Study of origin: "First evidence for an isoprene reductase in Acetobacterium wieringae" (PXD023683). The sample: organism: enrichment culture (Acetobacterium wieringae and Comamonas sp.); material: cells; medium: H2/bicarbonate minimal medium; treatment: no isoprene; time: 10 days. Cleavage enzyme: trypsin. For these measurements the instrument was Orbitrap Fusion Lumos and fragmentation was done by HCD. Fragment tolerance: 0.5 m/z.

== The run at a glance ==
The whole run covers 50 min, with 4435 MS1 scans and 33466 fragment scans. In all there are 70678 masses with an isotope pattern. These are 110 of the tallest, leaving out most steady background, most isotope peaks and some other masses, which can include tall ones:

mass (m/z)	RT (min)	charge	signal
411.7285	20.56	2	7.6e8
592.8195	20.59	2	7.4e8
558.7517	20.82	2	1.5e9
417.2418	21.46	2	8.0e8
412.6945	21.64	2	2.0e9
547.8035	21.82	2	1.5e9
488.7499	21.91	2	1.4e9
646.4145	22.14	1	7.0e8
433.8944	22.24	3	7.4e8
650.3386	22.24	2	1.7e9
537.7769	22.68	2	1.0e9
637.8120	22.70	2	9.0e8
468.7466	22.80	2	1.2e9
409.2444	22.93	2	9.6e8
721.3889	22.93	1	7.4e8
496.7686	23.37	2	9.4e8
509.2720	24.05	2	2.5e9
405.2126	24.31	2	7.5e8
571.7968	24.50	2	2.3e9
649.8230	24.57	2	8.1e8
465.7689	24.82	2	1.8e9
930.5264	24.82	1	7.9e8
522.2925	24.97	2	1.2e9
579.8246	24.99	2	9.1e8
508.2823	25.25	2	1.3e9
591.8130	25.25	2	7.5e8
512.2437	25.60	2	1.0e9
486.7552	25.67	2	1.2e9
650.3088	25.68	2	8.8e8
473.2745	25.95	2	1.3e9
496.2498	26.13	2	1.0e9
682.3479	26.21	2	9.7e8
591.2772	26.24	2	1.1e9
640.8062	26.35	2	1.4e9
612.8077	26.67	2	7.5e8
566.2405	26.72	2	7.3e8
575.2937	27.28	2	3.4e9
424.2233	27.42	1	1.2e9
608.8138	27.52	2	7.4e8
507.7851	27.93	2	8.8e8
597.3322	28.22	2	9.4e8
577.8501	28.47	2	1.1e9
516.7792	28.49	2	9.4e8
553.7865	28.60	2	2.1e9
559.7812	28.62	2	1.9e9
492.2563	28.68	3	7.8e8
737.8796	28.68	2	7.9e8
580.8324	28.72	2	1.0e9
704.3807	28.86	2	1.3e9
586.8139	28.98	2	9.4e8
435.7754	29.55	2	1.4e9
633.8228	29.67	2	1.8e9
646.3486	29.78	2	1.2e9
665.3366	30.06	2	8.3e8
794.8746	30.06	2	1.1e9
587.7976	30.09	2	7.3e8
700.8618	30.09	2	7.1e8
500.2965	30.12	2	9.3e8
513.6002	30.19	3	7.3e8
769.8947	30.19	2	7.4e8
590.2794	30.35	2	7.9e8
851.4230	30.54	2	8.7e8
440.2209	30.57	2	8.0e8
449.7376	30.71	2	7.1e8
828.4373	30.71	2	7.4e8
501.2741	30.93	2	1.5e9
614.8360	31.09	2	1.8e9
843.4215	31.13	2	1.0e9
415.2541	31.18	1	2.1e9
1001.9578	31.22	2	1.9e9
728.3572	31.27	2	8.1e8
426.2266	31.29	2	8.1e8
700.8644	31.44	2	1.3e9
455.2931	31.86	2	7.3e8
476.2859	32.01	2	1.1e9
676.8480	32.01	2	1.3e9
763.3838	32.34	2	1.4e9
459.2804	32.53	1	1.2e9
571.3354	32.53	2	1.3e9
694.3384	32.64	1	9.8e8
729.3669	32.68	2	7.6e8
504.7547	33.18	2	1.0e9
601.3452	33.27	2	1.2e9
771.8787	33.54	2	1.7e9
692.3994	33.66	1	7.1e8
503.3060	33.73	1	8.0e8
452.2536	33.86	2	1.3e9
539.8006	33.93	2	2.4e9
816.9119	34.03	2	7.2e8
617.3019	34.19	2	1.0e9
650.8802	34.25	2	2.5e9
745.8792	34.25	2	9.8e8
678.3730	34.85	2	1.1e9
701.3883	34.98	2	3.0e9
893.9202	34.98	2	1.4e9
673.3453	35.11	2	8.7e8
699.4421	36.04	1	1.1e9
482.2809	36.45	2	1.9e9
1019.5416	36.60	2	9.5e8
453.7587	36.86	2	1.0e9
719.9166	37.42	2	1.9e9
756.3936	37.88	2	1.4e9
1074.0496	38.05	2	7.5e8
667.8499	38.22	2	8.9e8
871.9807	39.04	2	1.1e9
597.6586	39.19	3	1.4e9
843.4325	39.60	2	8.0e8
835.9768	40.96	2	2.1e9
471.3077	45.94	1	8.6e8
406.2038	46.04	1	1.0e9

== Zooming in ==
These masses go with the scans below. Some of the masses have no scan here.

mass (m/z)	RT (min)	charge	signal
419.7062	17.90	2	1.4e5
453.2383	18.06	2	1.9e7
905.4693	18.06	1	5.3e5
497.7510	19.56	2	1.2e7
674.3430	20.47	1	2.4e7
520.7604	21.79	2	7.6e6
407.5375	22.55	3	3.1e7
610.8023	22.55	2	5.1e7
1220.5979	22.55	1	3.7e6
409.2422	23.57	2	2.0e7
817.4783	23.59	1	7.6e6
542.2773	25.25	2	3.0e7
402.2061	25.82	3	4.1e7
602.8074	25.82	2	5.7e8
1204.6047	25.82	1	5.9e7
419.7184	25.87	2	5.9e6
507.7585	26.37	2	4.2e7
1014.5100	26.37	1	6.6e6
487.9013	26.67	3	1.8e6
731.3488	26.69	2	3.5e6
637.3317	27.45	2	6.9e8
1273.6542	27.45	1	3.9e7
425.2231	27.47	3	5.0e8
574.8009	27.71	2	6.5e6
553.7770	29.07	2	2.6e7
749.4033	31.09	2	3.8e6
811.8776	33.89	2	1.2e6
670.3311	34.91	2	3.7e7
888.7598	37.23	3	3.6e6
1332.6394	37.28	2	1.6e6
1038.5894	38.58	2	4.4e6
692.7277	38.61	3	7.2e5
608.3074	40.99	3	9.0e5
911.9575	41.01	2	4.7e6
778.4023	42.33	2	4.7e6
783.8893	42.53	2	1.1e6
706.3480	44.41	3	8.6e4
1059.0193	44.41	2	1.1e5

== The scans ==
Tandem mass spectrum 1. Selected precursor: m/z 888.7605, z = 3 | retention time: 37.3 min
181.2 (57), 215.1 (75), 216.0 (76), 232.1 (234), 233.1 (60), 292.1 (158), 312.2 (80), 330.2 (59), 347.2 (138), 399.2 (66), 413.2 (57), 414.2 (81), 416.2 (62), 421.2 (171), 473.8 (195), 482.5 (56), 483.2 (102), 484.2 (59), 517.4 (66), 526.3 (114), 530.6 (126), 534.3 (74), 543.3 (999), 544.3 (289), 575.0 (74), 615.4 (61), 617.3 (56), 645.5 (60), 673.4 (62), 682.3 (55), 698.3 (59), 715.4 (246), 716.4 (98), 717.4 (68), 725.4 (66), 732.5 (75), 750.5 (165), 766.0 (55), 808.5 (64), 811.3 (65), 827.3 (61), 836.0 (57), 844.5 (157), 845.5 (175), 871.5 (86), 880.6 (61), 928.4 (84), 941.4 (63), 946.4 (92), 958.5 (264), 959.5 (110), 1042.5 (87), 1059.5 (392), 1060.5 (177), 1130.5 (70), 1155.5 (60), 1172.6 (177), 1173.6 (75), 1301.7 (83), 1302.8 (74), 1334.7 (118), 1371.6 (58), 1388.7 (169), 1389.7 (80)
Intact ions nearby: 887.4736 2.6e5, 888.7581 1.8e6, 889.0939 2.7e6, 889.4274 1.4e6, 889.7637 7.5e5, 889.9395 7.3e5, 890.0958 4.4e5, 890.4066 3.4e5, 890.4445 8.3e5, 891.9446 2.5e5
Peaks accounted for:
- y2+, 232.1
- b2+, 292.1
- y3+, 347.2
- b3+, 421.2
- b4-NH3+, 517.4
- y5-NH3+, 526.3
- b4+, 534.3
- y5+, 543.3
- y5+ isotope, 544.3
- b12-H2O++, 673.4
- b12++, 682.3
- y7-NH3+, 698.3
- y7+, 715.4
- y7+ isotope, 716.4
- b6+, 750.5
- y8-NH3+, 827.3
- y8+, 844.5
- y9-NH3+, 941.4
- b8-H2O+, 946.4
- y9+, 958.5
- y9+ isotope, 959.5
- y10-NH3+, 1042.5
- y10+, 1059.5
- y10+ isotope, 1060.5
- b10-H2O+, 1130.5
- y11-NH3+, 1155.5
- y11+, 1172.6
- y11+ isotope, 1173.6
- y12+, 1301.7
- y12+ isotope, 1302.8
- y13-NH3+, 1371.6
- y13+, 1388.7
- y13+ isotope, 1389.7
Proposed peptide: YQEIDTITLAQSELTNEGDPVDGR
Chance of being right: 0.99

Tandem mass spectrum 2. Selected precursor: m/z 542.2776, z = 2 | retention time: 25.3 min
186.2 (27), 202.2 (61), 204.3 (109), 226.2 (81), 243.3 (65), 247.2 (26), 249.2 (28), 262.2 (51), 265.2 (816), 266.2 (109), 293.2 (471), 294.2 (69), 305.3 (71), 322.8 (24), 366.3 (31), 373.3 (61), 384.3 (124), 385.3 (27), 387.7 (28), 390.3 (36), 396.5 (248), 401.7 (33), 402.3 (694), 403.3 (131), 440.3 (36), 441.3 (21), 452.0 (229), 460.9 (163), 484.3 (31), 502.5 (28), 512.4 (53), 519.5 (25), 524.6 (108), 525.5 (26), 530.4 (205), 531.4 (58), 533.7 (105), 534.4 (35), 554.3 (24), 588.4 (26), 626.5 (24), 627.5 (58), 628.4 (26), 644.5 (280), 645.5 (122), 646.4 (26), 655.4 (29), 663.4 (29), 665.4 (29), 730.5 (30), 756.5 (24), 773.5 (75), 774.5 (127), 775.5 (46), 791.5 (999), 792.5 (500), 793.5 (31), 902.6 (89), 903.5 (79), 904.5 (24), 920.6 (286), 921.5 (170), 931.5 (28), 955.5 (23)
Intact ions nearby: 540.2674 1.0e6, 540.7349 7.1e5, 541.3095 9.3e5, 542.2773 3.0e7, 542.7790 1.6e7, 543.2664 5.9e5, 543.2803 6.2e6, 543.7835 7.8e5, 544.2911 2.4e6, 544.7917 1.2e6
Peaks accounted for:
- a2+, 265.2
- b2+, 293.2
- y5++, 322.8
- y3-H2O+, 384.3
- y6++, 396.5
- y3+, 402.3
- y3+ isotope, 403.3
- b3+, 440.3
- y7-H2O++, 452.0
- y7++, 460.9
- y5-H2O+, 626.5
- y5-NH3+, 627.5
- y5-NH3+ isotope, 628.4
- y5+, 644.5
- y5+ isotope, 645.5
- y6-H2O+, 773.5
- y6-NH3+, 774.5
- y6-NH3+ isotope, 775.5
- y6+, 791.5
- y6+ isotope, 792.5
- y7-H2O+, 902.6
- y7+, 920.6
- y7+ isotope, 921.5
Proposed peptide: YEFLENLR
Chance of being right: 0.98

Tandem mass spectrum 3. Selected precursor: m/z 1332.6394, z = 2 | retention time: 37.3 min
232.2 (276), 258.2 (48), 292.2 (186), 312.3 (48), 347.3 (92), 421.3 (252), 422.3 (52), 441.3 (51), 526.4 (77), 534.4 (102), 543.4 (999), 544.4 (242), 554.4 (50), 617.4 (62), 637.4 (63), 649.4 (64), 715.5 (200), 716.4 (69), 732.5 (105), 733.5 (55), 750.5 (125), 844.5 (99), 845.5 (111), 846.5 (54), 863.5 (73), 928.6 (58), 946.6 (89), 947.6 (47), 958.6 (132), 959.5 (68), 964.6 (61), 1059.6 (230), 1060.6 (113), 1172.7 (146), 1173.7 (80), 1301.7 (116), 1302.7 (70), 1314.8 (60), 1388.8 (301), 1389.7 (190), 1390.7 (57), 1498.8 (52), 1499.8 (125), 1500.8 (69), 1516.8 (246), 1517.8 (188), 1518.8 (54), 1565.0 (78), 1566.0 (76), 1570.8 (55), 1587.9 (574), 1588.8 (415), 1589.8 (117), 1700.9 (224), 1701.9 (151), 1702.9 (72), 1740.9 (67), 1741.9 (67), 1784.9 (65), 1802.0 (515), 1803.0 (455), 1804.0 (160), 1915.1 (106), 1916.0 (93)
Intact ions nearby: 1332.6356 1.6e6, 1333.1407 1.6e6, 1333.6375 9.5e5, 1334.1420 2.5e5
The same neutral mass as scan 1, at another charge and at about the same time. Recurring here: that scan's y3+, y5+, y7+, y8+, y9+, y11+, y12+ and y13+.
Peaks accounted for:
- y2+, 232.2
- b2+, 292.2
- y3+, 347.3
- b3+, 421.3
- b3+ isotope, 422.3
- y5-NH3+, 526.4
- b4+, 534.4
- y5+, 543.4
- y5+ isotope, 544.4
- b5+, 649.4
- y7+, 715.5
- y7+ isotope, 716.4
- b6-H2O+, 732.5
- b6+, 750.5
- y8+, 844.5
- b7-H2O+, 845.5
- b7+, 863.5
- b8-H2O+, 946.6
- y9+, 958.6
- y9+ isotope, 959.5
- b8+, 964.6
- y10+ or b9-H2O+, 1059.6
- y11+, 1172.7
- y11+ isotope, 1173.7
- y12+, 1301.7
- y12+ isotope, 1302.7
- y13+, 1388.8
- y13+ isotope, 1389.7
- y14-H2O+, 1498.8
- y14-NH3+, 1499.8
- y14-NH3+ isotope, 1500.8
- y14+, 1516.8
- y14+ isotope, 1517.8
- y15-NH3+, 1570.8
- y15+, 1587.9
- y15+ isotope, 1588.8
- y16+, 1700.9
- y16+ isotope, 1701.9
- y17-NH3+, 1784.9
- y17+, 1802.0
- y17+ isotope, 1803.0
- y18+, 1915.1
- y18+ isotope, 1916.0
Proposed peptide: YQEIDTITLAQSELTNEGDPVDGR
Chance of being right: 0.99

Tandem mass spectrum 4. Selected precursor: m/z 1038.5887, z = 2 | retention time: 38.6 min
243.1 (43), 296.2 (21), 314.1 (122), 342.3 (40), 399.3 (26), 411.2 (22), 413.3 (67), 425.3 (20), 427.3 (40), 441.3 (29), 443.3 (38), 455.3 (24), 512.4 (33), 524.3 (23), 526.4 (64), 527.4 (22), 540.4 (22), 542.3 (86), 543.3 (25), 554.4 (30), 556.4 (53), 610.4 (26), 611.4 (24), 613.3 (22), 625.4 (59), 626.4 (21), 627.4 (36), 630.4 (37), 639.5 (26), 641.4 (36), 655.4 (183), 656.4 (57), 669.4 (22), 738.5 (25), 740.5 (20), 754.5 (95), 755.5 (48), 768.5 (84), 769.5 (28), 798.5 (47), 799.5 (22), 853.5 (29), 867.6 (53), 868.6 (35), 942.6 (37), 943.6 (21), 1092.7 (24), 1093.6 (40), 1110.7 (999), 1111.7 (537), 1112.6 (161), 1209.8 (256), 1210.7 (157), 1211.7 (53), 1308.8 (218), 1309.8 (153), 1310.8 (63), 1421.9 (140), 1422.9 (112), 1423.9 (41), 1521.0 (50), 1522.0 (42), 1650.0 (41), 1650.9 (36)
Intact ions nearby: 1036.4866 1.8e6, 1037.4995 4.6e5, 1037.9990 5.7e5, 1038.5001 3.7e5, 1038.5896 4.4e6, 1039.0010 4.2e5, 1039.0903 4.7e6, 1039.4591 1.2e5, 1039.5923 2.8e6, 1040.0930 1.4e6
Peaks accounted for:
- b2+, 243.1
- b3-H2O+, 296.2
- b3+, 314.1
- a4+, 399.3
- b4+, 427.3
- b5+, 556.4
- y6-NH3+, 613.3
- a6+, 627.4
- y6+, 630.4
- b6+, 655.4
- b6+ isotope, 656.4
- a7+, 740.5
- b7+, 768.5
- b7+ isotope, 769.5
- y8+, 798.5
- y8+ isotope, 799.5
- b8+, 867.6
- y10+, 942.6
- y10+ isotope, 943.6
- y12-H2O+, 1092.7
- y12-NH3+, 1093.6
- y12+, 1110.7
- y12+ isotope, 1111.7
- y13+, 1209.8
- y13+ isotope, 1210.7
- y14+, 1308.8
- y14+ isotope, 1309.8
- y15+, 1421.9
- y15+ isotope, 1422.9
- y16+, 1521.0
- y16+ isotope, 1522.0
- y17+, 1650.0
- y17+ isotope, 1650.9
Proposed peptide: LEAIEVIVVPAGSPAPGSTIR
Chance of being right: 0.99

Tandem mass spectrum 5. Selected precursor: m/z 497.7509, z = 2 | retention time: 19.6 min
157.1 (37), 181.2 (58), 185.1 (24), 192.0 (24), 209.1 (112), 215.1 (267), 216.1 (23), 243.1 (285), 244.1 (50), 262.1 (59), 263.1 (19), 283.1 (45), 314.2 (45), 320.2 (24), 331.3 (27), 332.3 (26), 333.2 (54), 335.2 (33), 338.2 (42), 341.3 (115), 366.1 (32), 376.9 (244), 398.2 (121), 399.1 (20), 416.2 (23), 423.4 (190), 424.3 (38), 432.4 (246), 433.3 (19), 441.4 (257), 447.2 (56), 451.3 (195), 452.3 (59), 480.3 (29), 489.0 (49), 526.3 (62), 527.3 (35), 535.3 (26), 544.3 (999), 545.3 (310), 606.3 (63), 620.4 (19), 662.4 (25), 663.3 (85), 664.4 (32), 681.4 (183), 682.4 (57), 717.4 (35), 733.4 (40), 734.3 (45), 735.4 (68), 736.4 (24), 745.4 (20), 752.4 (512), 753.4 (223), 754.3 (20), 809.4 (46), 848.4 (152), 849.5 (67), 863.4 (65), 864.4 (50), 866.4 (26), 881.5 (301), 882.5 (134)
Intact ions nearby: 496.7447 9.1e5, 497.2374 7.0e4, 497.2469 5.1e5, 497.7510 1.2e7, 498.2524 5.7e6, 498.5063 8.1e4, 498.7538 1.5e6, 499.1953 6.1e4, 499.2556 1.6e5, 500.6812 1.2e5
Peaks accounted for:
- a2+, 215.1
- b2+, 243.1
- y2+, 262.1
- b3+, 314.2
- y3+, 333.2
- y6++, 341.3
- y7++, 376.9
- y8-H2O++, 432.4
- y8++, 441.4
- y4+, 447.2
- b4+, 451.3
- b4+ isotope, 452.3
- y5-H2O+, 526.3
- y5+, 544.3
- y5+ isotope, 545.3
- b6+, 662.4
- y6-H2O+, 663.3
- y6+, 681.4
- y6+ isotope, 682.4
- b7+, 733.4
- y7-H2O+, 734.3
- y7-NH3+, 735.4
- y7-NH3+ isotope, 736.4
- y7+, 752.4
- y7+ isotope, 753.4
- b8+, 848.4
- b8+ isotope, 849.5
- y8-H2O+, 863.4
- y8+, 881.5
- y8+ isotope, 882.5
Proposed peptide: IEAHPNADK
Chance of being right: 0.99

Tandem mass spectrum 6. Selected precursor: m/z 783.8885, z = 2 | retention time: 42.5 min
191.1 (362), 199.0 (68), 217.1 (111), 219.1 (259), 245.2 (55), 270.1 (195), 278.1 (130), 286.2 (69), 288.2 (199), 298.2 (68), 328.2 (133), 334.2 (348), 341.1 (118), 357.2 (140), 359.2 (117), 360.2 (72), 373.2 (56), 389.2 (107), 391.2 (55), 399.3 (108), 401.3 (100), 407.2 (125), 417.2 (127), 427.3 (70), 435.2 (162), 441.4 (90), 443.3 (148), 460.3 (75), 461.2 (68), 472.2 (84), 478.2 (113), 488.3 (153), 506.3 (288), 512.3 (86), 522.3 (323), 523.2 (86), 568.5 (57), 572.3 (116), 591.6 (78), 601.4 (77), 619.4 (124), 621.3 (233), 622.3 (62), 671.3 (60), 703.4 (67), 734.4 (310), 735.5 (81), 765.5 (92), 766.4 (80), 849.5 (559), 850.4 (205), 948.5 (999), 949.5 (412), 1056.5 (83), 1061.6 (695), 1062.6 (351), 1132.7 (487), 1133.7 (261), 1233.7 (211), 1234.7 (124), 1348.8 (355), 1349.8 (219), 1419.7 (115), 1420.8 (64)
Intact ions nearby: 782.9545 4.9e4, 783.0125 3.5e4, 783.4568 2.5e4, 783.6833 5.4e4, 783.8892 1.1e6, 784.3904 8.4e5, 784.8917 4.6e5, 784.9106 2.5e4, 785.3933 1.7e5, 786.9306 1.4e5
Peaks accounted for:
- a2+, 191.1
- b2+, 219.1
- y2+, 278.1
- b3+, 334.2
- y3-H2O+, 389.2
- y3+, 407.2
- b4-H2O+, 417.2
- b4+, 435.2
- a5+, 478.2
- b5-H2O+, 488.3
- b5+, 506.3
- y4+, 522.3
- y4+ isotope, 523.2
- b6-H2O+, 601.4
- b6+, 619.4
- y5+, 621.3
- y5+ isotope, 622.3
- y6+, 734.4
- y6+ isotope, 735.5
- y7+, 849.5
- y7+ isotope, 850.4
- y8+, 948.5
- y8+ isotope, 949.5
- y9+, 1061.6
- y9+ isotope, 1062.6
- y10+, 1132.7
- y10+ isotope, 1133.7
- y11+, 1233.7
- y11+ isotope, 1234.7
- y12+, 1348.8
- y12+ isotope, 1349.8
- y13+, 1419.7
Proposed peptide: FADTAIVDLVDEMK
Chance of being right: 0.99

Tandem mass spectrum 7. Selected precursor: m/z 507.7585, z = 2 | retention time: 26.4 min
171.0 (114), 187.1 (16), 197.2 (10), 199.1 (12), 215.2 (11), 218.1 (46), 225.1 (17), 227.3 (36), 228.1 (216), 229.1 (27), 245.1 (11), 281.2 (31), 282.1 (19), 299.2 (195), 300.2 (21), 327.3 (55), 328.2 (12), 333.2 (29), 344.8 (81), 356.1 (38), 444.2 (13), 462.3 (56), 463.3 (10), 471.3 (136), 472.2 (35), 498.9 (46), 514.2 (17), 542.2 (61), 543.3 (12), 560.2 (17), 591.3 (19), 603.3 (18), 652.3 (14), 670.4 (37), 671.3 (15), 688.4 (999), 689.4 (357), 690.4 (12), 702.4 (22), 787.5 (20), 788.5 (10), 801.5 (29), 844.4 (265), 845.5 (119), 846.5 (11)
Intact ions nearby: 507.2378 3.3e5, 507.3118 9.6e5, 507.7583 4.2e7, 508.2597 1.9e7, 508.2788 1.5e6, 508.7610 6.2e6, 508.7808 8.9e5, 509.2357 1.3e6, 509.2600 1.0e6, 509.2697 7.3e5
Peaks accounted for:
- b2+, 171.0
- y2+, 218.1
- b3+, 228.1
- a4+, 299.2
- b4+, 327.3
- y3+, 333.2
- y6++, 344.8
- y4+, 462.3
- y4+ isotope, 463.3
- precursor-H2O++, 498.9
- y6-H2O+, 670.4
- y6+, 688.4
- y6+ isotope, 689.4
- y8+, 844.4
- y8+ isotope, 845.5
Proposed peptide: GIGVPEEDAK
Chance of being right: 0.99

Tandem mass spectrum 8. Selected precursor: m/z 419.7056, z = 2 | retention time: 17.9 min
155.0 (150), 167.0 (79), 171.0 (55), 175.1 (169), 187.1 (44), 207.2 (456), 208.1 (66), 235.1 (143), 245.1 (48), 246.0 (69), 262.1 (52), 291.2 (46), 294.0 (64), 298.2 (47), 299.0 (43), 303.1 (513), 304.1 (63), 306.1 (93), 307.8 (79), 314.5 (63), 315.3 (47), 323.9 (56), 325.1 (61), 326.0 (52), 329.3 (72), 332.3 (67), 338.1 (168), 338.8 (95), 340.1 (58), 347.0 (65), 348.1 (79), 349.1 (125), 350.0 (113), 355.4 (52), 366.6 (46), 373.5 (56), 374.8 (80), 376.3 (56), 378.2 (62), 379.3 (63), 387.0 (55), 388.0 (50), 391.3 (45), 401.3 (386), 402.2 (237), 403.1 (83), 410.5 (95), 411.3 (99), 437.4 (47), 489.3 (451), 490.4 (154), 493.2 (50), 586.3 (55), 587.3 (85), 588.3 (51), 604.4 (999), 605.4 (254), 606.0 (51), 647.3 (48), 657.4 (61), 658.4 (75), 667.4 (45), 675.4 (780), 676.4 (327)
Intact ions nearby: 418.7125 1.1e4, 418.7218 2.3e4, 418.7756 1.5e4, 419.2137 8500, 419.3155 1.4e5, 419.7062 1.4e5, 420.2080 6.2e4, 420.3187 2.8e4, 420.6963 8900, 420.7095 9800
Peaks accounted for:
- y1+, 175.1
- a2+, 207.2
- b2+, 235.1
- y5++, 303.1
- y4+, 489.3
- y4+ isotope, 490.4
- y5-H2O+, 586.3
- y5-NH3+, 587.3
- y5+, 604.4
- y5+ isotope, 605.4
- b6-NH3+, 647.3
Proposed peptide: AYDSLNR
Chance of being right: 0.50
Also possible: YADLGSGR - 0.10
More than one peptide fits the precursor and some of the fragments.

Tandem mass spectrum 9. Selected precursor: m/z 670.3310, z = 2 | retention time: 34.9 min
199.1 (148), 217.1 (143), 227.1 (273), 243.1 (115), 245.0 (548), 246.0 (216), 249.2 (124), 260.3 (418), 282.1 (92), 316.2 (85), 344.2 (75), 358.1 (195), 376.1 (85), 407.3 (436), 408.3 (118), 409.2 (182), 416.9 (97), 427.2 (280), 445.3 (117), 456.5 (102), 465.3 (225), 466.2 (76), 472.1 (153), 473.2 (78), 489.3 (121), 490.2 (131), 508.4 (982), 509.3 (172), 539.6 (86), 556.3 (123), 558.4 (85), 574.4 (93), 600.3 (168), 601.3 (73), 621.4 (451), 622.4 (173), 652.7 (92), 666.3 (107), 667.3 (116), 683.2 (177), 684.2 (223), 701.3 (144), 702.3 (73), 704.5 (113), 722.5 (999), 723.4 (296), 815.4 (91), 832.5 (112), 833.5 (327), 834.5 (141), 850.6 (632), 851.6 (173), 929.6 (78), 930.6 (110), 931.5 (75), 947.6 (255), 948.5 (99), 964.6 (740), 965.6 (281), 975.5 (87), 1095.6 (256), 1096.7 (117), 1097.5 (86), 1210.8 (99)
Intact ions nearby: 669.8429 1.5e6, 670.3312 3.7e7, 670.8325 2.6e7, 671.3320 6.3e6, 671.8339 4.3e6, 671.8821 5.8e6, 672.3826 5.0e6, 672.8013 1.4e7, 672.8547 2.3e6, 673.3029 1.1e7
Peaks accounted for:
- a2+, 217.1
- b2-H2O+, 227.1
- b2+, 245.0
- y2+, 260.3
- b3-H2O+, 358.1
- b3+, 376.1
- y3+, 407.3
- y3+ isotope, 408.3
- b4-H2O+, 472.1
- b4+, 490.2
- y4+, 508.4
- y4+ isotope, 509.3
- b5-H2O+, 600.3
- y5+, 621.4
- y5+ isotope, 622.4
- b6-H2O+, 701.3
- y6-H2O+, 704.5
- y6+, 722.5
- y6+ isotope, 723.4
- b7-NH3+, 815.4
- y7-NH3+, 833.5
- y7-NH3+ isotope, 834.5
- y7+, 850.6
- y7+ isotope, 851.6
- y8-NH3+, 947.6
- y8-NH3+ isotope, 948.5
- y8+, 964.6
- y8+ isotope, 965.6
- y9+, 1095.6
- y9+ isotope, 1096.7
- y10+, 1210.8
Proposed peptide: EDMNQTITFLK
Chance of being right: 0.99

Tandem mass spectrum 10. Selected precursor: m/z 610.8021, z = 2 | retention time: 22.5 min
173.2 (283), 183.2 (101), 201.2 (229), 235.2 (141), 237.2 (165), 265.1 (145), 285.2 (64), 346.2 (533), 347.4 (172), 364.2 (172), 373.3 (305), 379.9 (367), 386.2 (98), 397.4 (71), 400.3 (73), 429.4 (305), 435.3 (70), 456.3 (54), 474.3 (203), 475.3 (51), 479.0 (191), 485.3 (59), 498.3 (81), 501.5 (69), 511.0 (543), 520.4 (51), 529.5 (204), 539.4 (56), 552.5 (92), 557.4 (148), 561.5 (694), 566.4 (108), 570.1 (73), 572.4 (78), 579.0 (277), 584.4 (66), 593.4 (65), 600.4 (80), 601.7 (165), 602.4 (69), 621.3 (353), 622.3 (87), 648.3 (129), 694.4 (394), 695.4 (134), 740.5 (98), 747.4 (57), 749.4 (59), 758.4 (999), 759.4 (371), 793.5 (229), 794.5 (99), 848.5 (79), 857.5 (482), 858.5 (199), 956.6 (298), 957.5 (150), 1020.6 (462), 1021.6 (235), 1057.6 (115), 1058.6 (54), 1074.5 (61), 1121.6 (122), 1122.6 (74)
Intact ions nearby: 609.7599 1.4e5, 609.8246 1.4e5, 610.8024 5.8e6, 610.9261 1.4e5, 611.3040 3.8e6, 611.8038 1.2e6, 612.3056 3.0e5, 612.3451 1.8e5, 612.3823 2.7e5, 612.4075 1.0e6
Peaks accounted for:
- a2+, 173.2
- b2-H2O+, 183.2
- b2+, 201.2
- b3-H2O+, 346.2
- b3+, 364.2
- y3+, 373.3
- y6++, 379.9
- y7++, 429.4
- a4+, 435.3
- y4-H2O+, 456.3
- y4+, 474.3
- y4+ isotope, 475.3
- y8++, 511.0
- y9++, 561.5
- a5+, 572.4
- b5+, 600.4
- precursor-H2O++, 601.7
- y5+, 621.3
- y5+ isotope, 622.3
- y6-H2O+, 740.5
- b6+, 747.4
- y6+, 758.4
- y6+ isotope, 759.4
- b7+, 848.5
- y7+, 857.5
- y7+ isotope, 858.5
- y8+, 1020.6
- y8+ isotope, 1021.6
- b9+, 1074.5
- y9+, 1121.6
- y9+ isotope, 1122.6
Proposed peptide: VTYVHM[Oxidation]TPEK
Chance of being right: 0.99

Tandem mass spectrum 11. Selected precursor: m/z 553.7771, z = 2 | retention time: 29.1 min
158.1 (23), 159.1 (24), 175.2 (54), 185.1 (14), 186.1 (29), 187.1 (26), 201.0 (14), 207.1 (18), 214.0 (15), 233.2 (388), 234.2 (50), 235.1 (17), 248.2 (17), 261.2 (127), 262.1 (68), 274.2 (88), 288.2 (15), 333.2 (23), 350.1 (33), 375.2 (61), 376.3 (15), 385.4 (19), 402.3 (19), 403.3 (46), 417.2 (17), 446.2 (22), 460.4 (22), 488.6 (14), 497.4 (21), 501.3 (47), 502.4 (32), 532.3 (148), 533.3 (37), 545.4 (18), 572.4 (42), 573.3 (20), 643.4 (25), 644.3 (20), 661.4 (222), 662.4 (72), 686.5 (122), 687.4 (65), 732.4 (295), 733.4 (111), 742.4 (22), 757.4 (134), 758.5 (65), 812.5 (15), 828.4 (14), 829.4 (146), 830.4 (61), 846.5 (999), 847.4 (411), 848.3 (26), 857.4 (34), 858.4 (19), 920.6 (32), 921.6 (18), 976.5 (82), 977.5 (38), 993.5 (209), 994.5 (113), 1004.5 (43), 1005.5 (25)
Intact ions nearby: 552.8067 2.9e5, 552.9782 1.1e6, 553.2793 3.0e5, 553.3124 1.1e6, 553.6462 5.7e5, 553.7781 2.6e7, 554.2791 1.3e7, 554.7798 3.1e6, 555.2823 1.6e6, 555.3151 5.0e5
Peaks accounted for:
- y1-NH3+, 158.1
- y1+, 175.2
- a2+, 233.2
- b2+, 261.2
- y2+, 274.2
- b3+, 375.2
- b3+ isotope, 376.3
- y3+, 403.3
- b4+, 446.2
- y8++, 497.4
- y4+, 532.3
- y4+ isotope, 533.3
- y5-H2O+, 643.4
- y5+, 661.4
- y5+ isotope, 662.4
- b6-H2O+, 686.5
- y6+, 732.4
- y6+ isotope, 733.4
- y7-NH3+, 829.4
- y7-NH3+ isotope, 830.4
- y7+, 846.5
- y7+ isotope, 847.4
- y8-NH3+, 976.5
- y8-NH3+ isotope, 977.5
- y8+, 993.5
- y8+ isotope, 994.5
Proposed peptide: LFNAEEEVR
Chance of being right: 0.99

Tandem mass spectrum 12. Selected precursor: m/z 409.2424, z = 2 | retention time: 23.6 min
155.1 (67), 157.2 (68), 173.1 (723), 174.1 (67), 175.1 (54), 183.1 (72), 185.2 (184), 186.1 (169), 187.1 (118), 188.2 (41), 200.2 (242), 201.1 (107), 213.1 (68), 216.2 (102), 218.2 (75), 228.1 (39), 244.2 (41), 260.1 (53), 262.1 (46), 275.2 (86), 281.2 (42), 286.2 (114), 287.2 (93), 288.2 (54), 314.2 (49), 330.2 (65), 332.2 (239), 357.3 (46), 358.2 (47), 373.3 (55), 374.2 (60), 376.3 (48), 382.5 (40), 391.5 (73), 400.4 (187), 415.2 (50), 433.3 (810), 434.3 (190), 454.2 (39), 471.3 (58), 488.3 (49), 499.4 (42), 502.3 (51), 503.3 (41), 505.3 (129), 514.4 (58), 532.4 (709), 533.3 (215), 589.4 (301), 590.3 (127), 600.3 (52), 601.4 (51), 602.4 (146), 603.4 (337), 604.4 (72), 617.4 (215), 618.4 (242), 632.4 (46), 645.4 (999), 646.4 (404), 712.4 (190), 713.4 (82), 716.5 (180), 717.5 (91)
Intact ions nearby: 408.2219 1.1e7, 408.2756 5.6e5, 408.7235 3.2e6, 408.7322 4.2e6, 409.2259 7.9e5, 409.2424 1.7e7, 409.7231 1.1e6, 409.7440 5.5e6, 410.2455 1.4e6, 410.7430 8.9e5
Peaks accounted for:
- b2-H2O+, 155.1
- b2+, 173.1
- y2-H2O+, 200.2
- y2+, 218.2
- y3+, 275.2
- b3+, 286.2
- y4+, 332.2
- a4+, 357.3
- precursor-H2O++, 400.4
- y5-H2O+, 415.2
- y5+, 433.3
- y5+ isotope, 434.3
- y6-H2O+, 514.4
- y6+, 532.4
- y6+ isotope, 533.3
- b7+, 600.3
- y7+, 645.4
- y7+ isotope, 646.4
- y8+, 716.5
- y8+ isotope, 717.5
Proposed peptide: TALVTGGAK
Chance of being right: 0.99

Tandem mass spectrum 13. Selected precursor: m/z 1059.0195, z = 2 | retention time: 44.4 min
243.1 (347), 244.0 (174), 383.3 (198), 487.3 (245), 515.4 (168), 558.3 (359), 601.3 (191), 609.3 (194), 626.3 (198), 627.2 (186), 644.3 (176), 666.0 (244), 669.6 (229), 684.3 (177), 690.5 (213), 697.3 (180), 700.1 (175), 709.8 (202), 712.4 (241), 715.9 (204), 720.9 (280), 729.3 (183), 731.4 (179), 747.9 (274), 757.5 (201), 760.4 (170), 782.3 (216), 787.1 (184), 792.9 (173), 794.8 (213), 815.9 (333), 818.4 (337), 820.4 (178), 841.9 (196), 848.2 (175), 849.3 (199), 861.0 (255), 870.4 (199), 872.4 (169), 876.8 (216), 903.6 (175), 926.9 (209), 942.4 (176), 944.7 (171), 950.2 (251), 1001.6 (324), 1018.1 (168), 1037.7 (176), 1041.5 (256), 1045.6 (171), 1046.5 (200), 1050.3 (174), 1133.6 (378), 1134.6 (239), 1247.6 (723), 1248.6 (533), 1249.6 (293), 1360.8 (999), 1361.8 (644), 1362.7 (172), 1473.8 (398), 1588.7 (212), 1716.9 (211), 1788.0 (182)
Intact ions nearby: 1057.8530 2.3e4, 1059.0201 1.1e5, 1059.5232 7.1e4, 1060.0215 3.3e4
Peaks accounted for:
- b2+, 243.1
- b4-H2O+, 383.3
- y4+, 487.3
- y5+, 558.3
- b6-H2O+, 626.3
- b6+, 644.3
- a7+, 729.3
- b7+, 757.5
- y14++, 794.8
- y7+, 818.4
- b8+, 870.4
- y9+, 1046.5
- precursor-H2O++, 1050.3
- y10+, 1133.6
- y10+ isotope, 1134.6
- y11+, 1247.6
- y11+ isotope, 1248.6
- y12+, 1360.8
- y12+ isotope, 1361.8
- y13+, 1473.8
- y14+, 1588.7
- y15+, 1716.9
- y16+, 1788.0
Proposed peptide: NQSAQDIINSIDEMAAQIR
Chance of being right: 0.99

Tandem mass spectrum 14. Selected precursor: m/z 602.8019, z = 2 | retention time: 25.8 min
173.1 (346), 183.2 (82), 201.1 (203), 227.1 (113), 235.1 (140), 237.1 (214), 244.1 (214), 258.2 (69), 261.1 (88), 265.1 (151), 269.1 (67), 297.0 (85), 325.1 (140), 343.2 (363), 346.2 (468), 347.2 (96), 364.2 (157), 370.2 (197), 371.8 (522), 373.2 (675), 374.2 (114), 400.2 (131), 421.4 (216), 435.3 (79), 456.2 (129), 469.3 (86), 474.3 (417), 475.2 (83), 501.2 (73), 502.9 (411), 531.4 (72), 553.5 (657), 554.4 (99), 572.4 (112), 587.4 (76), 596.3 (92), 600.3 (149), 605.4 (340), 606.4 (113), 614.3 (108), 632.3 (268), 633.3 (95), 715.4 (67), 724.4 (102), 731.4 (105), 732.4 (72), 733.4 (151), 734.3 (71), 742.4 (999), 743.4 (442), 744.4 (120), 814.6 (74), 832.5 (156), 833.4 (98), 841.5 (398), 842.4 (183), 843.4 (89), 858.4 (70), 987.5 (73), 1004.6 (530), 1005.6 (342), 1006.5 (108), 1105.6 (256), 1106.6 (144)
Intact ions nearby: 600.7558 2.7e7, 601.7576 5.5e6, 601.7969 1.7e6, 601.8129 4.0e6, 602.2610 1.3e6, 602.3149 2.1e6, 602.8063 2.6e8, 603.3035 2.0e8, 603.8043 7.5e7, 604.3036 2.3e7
Against scan 10, this peptide measures about 16.00 Da lighter. Recurring here: that scan's b2+, b3+, b5+, y3+ and y4+. Moved by the same mass, divided by the ion's charge: scan 10's b6+ to 731.4, b7+ to 832.5, y5+ to 605.4, y6+ to 742.4, y6++ to 371.8.
Peaks accounted for:
- a2+, 173.1
- b2-H2O+, 183.2
- b2+, 201.1
- y2-H2O+, 258.2
- b3-H2O+, 346.2
- b3+, 364.2
- y6++, 371.8
- y3+, 373.2
- y3+ isotope, 374.2
- y7++, 421.4
- a4+, 435.3
- y4-H2O+, 456.2
- y4+, 474.3
- y4+ isotope, 475.2
- y8++, 502.9
- y9++, 553.5
- y5-H2O+, 587.4
- b5+, 600.3
- y5+, 605.4
- y5+ isotope, 606.4
- y6-H2O+, 724.4
- b6+, 731.4
- y6+, 742.4
- y6+ isotope, 743.4
- b7-H2O+, 814.6
- b7+, 832.5
- b7+ isotope, 833.4
- y7+, 841.5
- y7+ isotope, 842.4
- y8-NH3+, 987.5
- y8+, 1004.6
- y8+ isotope, 1005.6
- y9+, 1105.6
- y9+ isotope, 1106.6
Proposed peptide: VTYVHMTPEK
Chance of being right: 0.90

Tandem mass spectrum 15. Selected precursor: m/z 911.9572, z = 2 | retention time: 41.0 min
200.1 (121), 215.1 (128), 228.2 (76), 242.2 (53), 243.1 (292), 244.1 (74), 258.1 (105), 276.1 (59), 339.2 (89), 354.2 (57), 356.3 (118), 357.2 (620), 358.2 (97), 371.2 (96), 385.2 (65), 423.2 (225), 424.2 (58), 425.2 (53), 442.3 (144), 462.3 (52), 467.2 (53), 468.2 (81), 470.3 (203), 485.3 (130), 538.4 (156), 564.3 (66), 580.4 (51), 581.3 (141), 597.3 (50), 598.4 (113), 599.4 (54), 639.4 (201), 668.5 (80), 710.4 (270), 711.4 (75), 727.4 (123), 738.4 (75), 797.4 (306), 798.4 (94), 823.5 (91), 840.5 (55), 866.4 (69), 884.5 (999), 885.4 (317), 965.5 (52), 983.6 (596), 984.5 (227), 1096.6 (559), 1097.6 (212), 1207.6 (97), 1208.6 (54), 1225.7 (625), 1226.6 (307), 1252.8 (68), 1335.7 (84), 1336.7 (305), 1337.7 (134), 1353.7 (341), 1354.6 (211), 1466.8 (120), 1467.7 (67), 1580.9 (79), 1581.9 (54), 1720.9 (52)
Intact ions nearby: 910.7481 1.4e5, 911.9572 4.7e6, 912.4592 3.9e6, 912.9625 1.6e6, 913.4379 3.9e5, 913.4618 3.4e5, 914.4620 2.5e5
Peaks accounted for:
- a2+, 215.1
- b2+, 243.1
- y2+, 276.1
- b3-H2O+, 339.2
- b3+, 357.2
- b3+ isotope, 358.2
- y3+, 423.2
- y3+ isotope, 424.2
- a4+, 442.3
- b4+, 470.3
- y4+, 538.4
- b5-H2O+, 580.4
- b5-NH3+, 581.3
- b5+, 598.4
- b5+ isotope, 599.4
- y5+, 639.4
- y12-H2O++, 668.5
- y6+ or b6-NH3+, 710.4
- b6+, 727.4
- y7+, 797.4
- y7+ isotope, 798.4
- b7-NH3+, 823.5
- b7+, 840.5
- y8-H2O+, 866.4
- y8+, 884.5
- y8+ isotope, 885.4
- y9-H2O+, 965.5
- y9+, 983.6
- y9+ isotope, 984.5
- y10+, 1096.6
- y10+ isotope, 1097.6
- y11-H2O+, 1207.6
- y11+, 1225.7
- y11+ isotope, 1226.6
- y12-H2O+, 1335.7
- y12-NH3+, 1336.7
- y12-NH3+ isotope, 1337.7
- y12+, 1353.7
- y12+ isotope, 1354.6
- y13+, 1466.8
- y13+ isotope, 1467.7
- y14+, 1580.9
- y14+ isotope, 1581.9
Proposed peptide: LENLQELVSSATDFEK
Chance of being right: 0.99

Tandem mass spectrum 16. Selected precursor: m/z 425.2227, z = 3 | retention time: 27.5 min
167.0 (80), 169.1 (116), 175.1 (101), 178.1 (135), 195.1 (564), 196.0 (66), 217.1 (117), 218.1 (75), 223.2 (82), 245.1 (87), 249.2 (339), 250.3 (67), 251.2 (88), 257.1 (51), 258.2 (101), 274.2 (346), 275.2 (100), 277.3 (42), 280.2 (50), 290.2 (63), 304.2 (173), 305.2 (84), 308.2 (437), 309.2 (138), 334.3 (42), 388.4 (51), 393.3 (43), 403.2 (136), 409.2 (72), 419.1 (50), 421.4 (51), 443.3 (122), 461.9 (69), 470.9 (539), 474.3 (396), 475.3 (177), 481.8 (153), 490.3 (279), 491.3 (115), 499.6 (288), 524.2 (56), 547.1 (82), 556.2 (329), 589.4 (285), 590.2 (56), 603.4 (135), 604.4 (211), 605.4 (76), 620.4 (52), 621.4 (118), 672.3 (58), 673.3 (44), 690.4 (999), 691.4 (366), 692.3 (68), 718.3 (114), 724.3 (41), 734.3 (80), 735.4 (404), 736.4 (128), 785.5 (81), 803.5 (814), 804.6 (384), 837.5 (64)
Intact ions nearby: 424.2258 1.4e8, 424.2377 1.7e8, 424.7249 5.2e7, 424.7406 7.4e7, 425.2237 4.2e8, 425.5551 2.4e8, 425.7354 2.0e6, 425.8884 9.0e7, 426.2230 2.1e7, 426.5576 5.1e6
Peaks accounted for:
- y1+, 175.1
- a2+, 249.2
- y2+, 274.2
- b2+, 277.3
- y7-H2O++, 393.3
- y3+, 403.2
- a4+, 443.3
- y8-H2O++, 461.9
- y8++, 470.9
- y4+, 474.3
- y9-H2O++, 490.3
- y9++, 499.6
- y10++, 556.2
- y5+, 589.4
- y5+ isotope, 590.2
- y6-H2O+, 672.3
- y6+, 690.4
- y6+ isotope, 691.4
- y7-H2O+, 785.5
- y7+, 803.5
- y7+ isotope, 804.6
Proposed peptide: YLGHITDAEVR
Chance of being right: 0.99

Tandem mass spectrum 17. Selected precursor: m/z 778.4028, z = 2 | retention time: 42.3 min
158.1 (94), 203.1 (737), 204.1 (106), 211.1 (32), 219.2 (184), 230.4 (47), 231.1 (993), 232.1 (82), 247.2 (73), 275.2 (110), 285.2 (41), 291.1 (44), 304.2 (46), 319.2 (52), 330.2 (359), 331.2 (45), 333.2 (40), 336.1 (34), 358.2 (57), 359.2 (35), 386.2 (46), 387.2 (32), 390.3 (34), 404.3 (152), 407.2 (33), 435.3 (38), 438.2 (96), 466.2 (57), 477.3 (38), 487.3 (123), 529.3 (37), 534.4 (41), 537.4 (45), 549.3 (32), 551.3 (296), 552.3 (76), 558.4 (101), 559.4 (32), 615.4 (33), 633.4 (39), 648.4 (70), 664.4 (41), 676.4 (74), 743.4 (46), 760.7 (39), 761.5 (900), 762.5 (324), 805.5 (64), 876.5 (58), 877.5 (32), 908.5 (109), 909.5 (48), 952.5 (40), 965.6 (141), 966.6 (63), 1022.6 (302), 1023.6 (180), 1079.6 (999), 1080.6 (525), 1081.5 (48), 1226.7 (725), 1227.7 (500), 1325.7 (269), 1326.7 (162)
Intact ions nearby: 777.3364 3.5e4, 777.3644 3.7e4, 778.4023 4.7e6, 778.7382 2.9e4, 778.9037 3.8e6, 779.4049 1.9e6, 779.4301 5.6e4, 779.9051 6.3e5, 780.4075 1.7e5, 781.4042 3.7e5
Peaks accounted for:
- a2+, 203.1
- y2+, 204.1
- b2+, 231.1
- y3+, 275.2
- b3+, 330.2
- y4-H2O+, 386.2
- y4+, 404.3
- b4+, 477.3
- y5+, 551.3
- y5+ isotope, 552.3
- b7+, 648.4
- y6+, 664.4
- y7-H2O+, 743.4
- y7+, 761.5
- y7+ isotope, 762.5
- y8+, 908.5
- y8+ isotope, 909.5
- y9+, 965.6
- y9+ isotope, 966.6
- y10+, 1022.6
- y10+ isotope, 1023.6
- y11+, 1079.6
- y11+ isotope, 1080.6
- y12+, 1226.7
- y12+ isotope, 1227.7
- y13+, 1325.7
- y13+ isotope, 1326.7
Proposed peptide: MVVFGGGFPIFEAGK
Chance of being right: 0.99

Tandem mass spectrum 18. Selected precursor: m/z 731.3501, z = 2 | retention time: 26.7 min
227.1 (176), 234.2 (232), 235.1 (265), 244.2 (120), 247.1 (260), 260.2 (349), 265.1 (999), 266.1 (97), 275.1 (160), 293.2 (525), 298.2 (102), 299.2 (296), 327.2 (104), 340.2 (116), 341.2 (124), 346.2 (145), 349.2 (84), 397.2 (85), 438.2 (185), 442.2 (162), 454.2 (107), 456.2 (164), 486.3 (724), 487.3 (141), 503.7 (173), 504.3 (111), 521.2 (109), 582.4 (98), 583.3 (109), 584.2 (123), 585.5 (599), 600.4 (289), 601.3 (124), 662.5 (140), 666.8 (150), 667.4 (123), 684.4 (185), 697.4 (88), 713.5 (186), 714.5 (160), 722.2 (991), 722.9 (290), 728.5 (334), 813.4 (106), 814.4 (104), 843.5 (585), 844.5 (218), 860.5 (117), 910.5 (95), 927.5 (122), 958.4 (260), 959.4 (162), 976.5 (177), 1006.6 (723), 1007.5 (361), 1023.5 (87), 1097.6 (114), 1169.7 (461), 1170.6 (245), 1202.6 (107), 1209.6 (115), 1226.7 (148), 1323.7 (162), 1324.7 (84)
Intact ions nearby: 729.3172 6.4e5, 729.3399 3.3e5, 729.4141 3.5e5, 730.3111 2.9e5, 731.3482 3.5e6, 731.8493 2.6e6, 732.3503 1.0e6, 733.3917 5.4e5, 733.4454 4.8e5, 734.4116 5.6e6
Peaks accounted for:
- y2+, 260.2
- a2+, 265.1
- b2-H2O+, 275.1
- b2+, 293.2
- b3-H2O+, 438.2
- b3+, 456.2
- y4+, 486.3
- y4+ isotope, 487.3
- y5-NH3+, 583.3
- y9++, 585.5
- y5+, 600.4
- precursor-H2O++, 722.2
- y6+, 728.5
- y7+, 843.5
- y7+ isotope, 844.5
- b7-H2O+, 958.4
- b7-H2O+ isotope, 959.4
- b7+, 976.5
- y8+, 1006.6
- y8+ isotope, 1007.5
- y9+, 1169.7
- y9+ isotope, 1170.6
- b9+, 1202.6
Proposed peptide: EYYYDKNPELK
Chance of being right: 0.99

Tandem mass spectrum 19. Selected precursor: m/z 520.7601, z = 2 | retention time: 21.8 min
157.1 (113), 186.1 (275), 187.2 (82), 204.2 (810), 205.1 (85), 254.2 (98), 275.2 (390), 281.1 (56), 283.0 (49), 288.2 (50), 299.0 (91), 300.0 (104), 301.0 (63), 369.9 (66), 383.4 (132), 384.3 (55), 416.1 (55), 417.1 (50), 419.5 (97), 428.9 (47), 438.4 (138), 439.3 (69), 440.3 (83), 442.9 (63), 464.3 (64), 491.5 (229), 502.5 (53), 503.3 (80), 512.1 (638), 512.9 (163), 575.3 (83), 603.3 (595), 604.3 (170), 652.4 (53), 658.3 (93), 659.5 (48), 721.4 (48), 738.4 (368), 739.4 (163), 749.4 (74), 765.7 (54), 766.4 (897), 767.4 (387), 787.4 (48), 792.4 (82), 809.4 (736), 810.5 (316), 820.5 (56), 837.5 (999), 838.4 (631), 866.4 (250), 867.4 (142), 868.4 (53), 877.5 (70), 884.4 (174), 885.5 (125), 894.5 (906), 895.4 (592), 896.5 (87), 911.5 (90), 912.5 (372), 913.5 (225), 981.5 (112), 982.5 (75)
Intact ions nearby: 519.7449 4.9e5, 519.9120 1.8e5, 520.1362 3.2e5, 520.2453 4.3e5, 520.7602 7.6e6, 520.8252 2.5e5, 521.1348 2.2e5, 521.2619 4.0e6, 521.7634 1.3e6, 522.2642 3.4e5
Peaks accounted for:
- y2-H2O+, 186.1
- y2+, 204.2
- b2+, 254.2
- y3+, 275.2
- b3+, 383.4
- b7++, 419.5
- y4+, 438.4
- b4+, 440.3
- y8++, 442.9
- precursor-H2O++, 512.1
- a5+, 575.3
- b5+, 603.3
- b5+ isotope, 604.3
- y6+, 658.3
- y6+ isotope, 659.5
- b6-NH3+, 749.4
- b6+, 766.4
- b6+ isotope, 767.4
- y7+, 787.4
- b7-NH3+, 820.5
- b7+, 837.5
- b7+ isotope, 838.4
- y8-H2O+ or a8+, 866.4
- b8-NH3+, 877.5
- y8+, 884.4
- y8+ isotope, 885.5
- b8+, 894.5
- b8+ isotope, 895.4
Proposed peptide: RPEGYYAGK
Chance of being right: 0.99

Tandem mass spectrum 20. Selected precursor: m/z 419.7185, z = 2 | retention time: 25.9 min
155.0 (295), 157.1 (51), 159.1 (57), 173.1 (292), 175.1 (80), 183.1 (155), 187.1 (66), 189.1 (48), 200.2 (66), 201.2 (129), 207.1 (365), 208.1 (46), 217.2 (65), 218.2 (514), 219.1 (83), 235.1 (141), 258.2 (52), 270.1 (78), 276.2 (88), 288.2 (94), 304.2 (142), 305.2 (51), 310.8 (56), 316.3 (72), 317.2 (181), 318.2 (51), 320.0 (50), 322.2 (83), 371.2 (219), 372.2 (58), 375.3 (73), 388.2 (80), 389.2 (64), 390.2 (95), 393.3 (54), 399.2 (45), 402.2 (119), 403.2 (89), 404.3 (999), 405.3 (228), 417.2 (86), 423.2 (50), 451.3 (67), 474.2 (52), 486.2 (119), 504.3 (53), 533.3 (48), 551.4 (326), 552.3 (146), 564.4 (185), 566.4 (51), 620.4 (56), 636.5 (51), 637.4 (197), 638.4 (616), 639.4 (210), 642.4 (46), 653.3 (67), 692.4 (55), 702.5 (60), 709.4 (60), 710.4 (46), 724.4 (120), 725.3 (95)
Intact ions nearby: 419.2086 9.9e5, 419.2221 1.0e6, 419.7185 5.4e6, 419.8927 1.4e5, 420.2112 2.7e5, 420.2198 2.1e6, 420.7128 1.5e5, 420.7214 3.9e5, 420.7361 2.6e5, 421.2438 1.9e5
Peaks accounted for:
- a2+, 173.1
- b2-H2O+, 183.1
- y2-H2O+, 200.2
- b2+, 201.2
- y2+, 218.2
- b3-H2O+, 270.1
- y5++, 276.2
- b3+, 288.2
- y3+, 317.2
- y4+, 404.3
- y4+ isotope, 405.3
- b4-H2O+, 417.2
- b5-H2O+, 504.3
- y5-H2O+, 533.3
- y5+, 551.4
- y5+ isotope, 552.3
- y6-H2O+, 620.4
- y6+, 638.4
- y6+ isotope, 639.4
- y7+, 709.4
Proposed peptide: EASFSVAK
Chance of being right: 0.99

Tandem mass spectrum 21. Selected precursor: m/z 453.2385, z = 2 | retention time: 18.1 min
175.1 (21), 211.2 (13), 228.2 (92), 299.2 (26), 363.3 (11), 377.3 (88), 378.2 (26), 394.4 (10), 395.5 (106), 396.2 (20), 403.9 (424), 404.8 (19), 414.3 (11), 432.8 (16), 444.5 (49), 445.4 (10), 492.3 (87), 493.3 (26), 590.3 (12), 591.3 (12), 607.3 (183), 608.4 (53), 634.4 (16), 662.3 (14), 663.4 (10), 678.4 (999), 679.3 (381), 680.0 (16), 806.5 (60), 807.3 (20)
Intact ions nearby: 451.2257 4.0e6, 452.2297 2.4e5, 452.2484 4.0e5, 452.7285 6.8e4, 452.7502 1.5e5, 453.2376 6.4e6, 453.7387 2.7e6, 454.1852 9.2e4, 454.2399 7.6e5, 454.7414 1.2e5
Peaks accounted for:
- y1+, 175.1
- b2+, 228.2
- b3+, 299.2
- y3+, 377.3
- y3+ isotope, 378.2
- b4-H2O+, 396.2
- y7++, 403.9
- b4+, 414.3
- y4+, 492.3
- y4+ isotope, 493.3
- y5+, 607.3
- y5+ isotope, 608.4
- y6+, 678.4
- y6+ isotope, 679.3
- y7+, 806.5
Proposed peptide: VKADDTTR
Chance of being right: 0.99

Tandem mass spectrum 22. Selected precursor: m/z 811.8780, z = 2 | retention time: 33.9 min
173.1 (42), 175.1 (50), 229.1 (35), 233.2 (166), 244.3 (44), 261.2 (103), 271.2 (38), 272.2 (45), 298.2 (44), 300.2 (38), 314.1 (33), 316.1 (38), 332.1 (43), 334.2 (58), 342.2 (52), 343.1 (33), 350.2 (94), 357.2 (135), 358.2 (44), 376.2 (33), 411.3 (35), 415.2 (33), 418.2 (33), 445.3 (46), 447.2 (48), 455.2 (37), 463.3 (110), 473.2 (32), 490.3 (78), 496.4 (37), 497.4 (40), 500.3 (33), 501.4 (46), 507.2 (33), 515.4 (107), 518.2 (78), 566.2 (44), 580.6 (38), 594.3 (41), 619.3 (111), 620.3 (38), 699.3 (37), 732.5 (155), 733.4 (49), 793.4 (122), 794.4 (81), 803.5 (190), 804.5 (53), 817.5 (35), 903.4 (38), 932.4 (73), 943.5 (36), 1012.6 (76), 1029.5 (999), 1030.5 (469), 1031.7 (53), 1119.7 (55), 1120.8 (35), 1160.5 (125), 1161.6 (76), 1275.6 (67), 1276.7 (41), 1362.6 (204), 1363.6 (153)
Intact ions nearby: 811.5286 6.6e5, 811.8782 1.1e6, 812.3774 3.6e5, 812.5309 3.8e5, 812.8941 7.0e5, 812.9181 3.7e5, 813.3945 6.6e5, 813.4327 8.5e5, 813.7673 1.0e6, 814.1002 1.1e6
Peaks accounted for:
- y1+, 175.1
- a2+, 233.2
- b2+, 261.2
- y2-H2O+, 271.2
- y2-NH3+, 272.2
- y3+, 376.2
- b4-H2O+, 445.3
- b4+, 463.3
- y4-NH3+, 473.2
- y4+, 490.3
- y9++, 515.4
- a5+, 566.2
- b5+, 594.3
- y5+, 619.3
- y5+ isotope, 620.3
- y6+, 732.5
- y6+ isotope, 733.4
- y8+, 932.4
- y9-NH3+, 1012.6
- y9+, 1029.5
- y9+ isotope, 1030.5
- y10+, 1160.5
- y10+ isotope, 1161.6
- y11+, 1275.6
- y11+ isotope, 1276.7
- y12+, 1362.6
- y12+ isotope, 1363.6
Proposed peptide: LFSDMPEAIENSNR
Chance of being right: 0.99

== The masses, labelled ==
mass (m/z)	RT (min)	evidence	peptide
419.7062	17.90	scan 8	AYDSLNR (uncertain)
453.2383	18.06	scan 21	VKADDTTR
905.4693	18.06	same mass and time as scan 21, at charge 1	VKADDTTR
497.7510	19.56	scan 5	IEAHPNADK
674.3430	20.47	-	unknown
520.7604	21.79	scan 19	RPEGYYAGK
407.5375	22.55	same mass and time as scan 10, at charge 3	VTYVHM[Oxidation]TPEK
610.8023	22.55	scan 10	VTYVHM[Oxidation]TPEK
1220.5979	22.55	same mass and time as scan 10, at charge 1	VTYVHM[Oxidation]TPEK
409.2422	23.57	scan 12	TALVTGGAK
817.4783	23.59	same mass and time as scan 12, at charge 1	TALVTGGAK
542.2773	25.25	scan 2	YEFLENLR
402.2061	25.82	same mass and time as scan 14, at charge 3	VTYVHMTPEK
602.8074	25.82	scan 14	VTYVHMTPEK
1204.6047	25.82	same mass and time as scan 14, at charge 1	VTYVHMTPEK
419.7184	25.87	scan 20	EASFSVAK
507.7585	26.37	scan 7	GIGVPEEDAK
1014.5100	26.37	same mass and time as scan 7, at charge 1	GIGVPEEDAK
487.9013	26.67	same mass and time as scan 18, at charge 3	EYYYDKNPELK
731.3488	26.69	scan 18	EYYYDKNPELK
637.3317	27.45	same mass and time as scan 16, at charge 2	YLGHITDAEVR
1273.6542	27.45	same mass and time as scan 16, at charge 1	YLGHITDAEVR
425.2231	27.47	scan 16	YLGHITDAEVR
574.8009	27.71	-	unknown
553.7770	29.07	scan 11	LFNAEEEVR
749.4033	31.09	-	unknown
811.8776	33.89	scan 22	LFSDMPEAIENSNR
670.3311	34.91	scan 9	EDMNQTITFLK
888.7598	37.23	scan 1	YQEIDTITLAQSELTNEGDPVDGR
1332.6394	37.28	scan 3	YQEIDTITLAQSELTNEGDPVDGR
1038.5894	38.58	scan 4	LEAIEVIVVPAGSPAPGSTIR
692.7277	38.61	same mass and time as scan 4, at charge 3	LEAIEVIVVPAGSPAPGSTIR
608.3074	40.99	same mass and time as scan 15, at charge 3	LENLQELVSSATDFEK
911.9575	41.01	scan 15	LENLQELVSSATDFEK
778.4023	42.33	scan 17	MVVFGGGFPIFEAGK
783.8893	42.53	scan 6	FADTAIVDLVDEMK
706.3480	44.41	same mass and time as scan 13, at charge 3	NQSAQDIINSIDEMAAQIR
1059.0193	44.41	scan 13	NQSAQDIINSIDEMAAQIR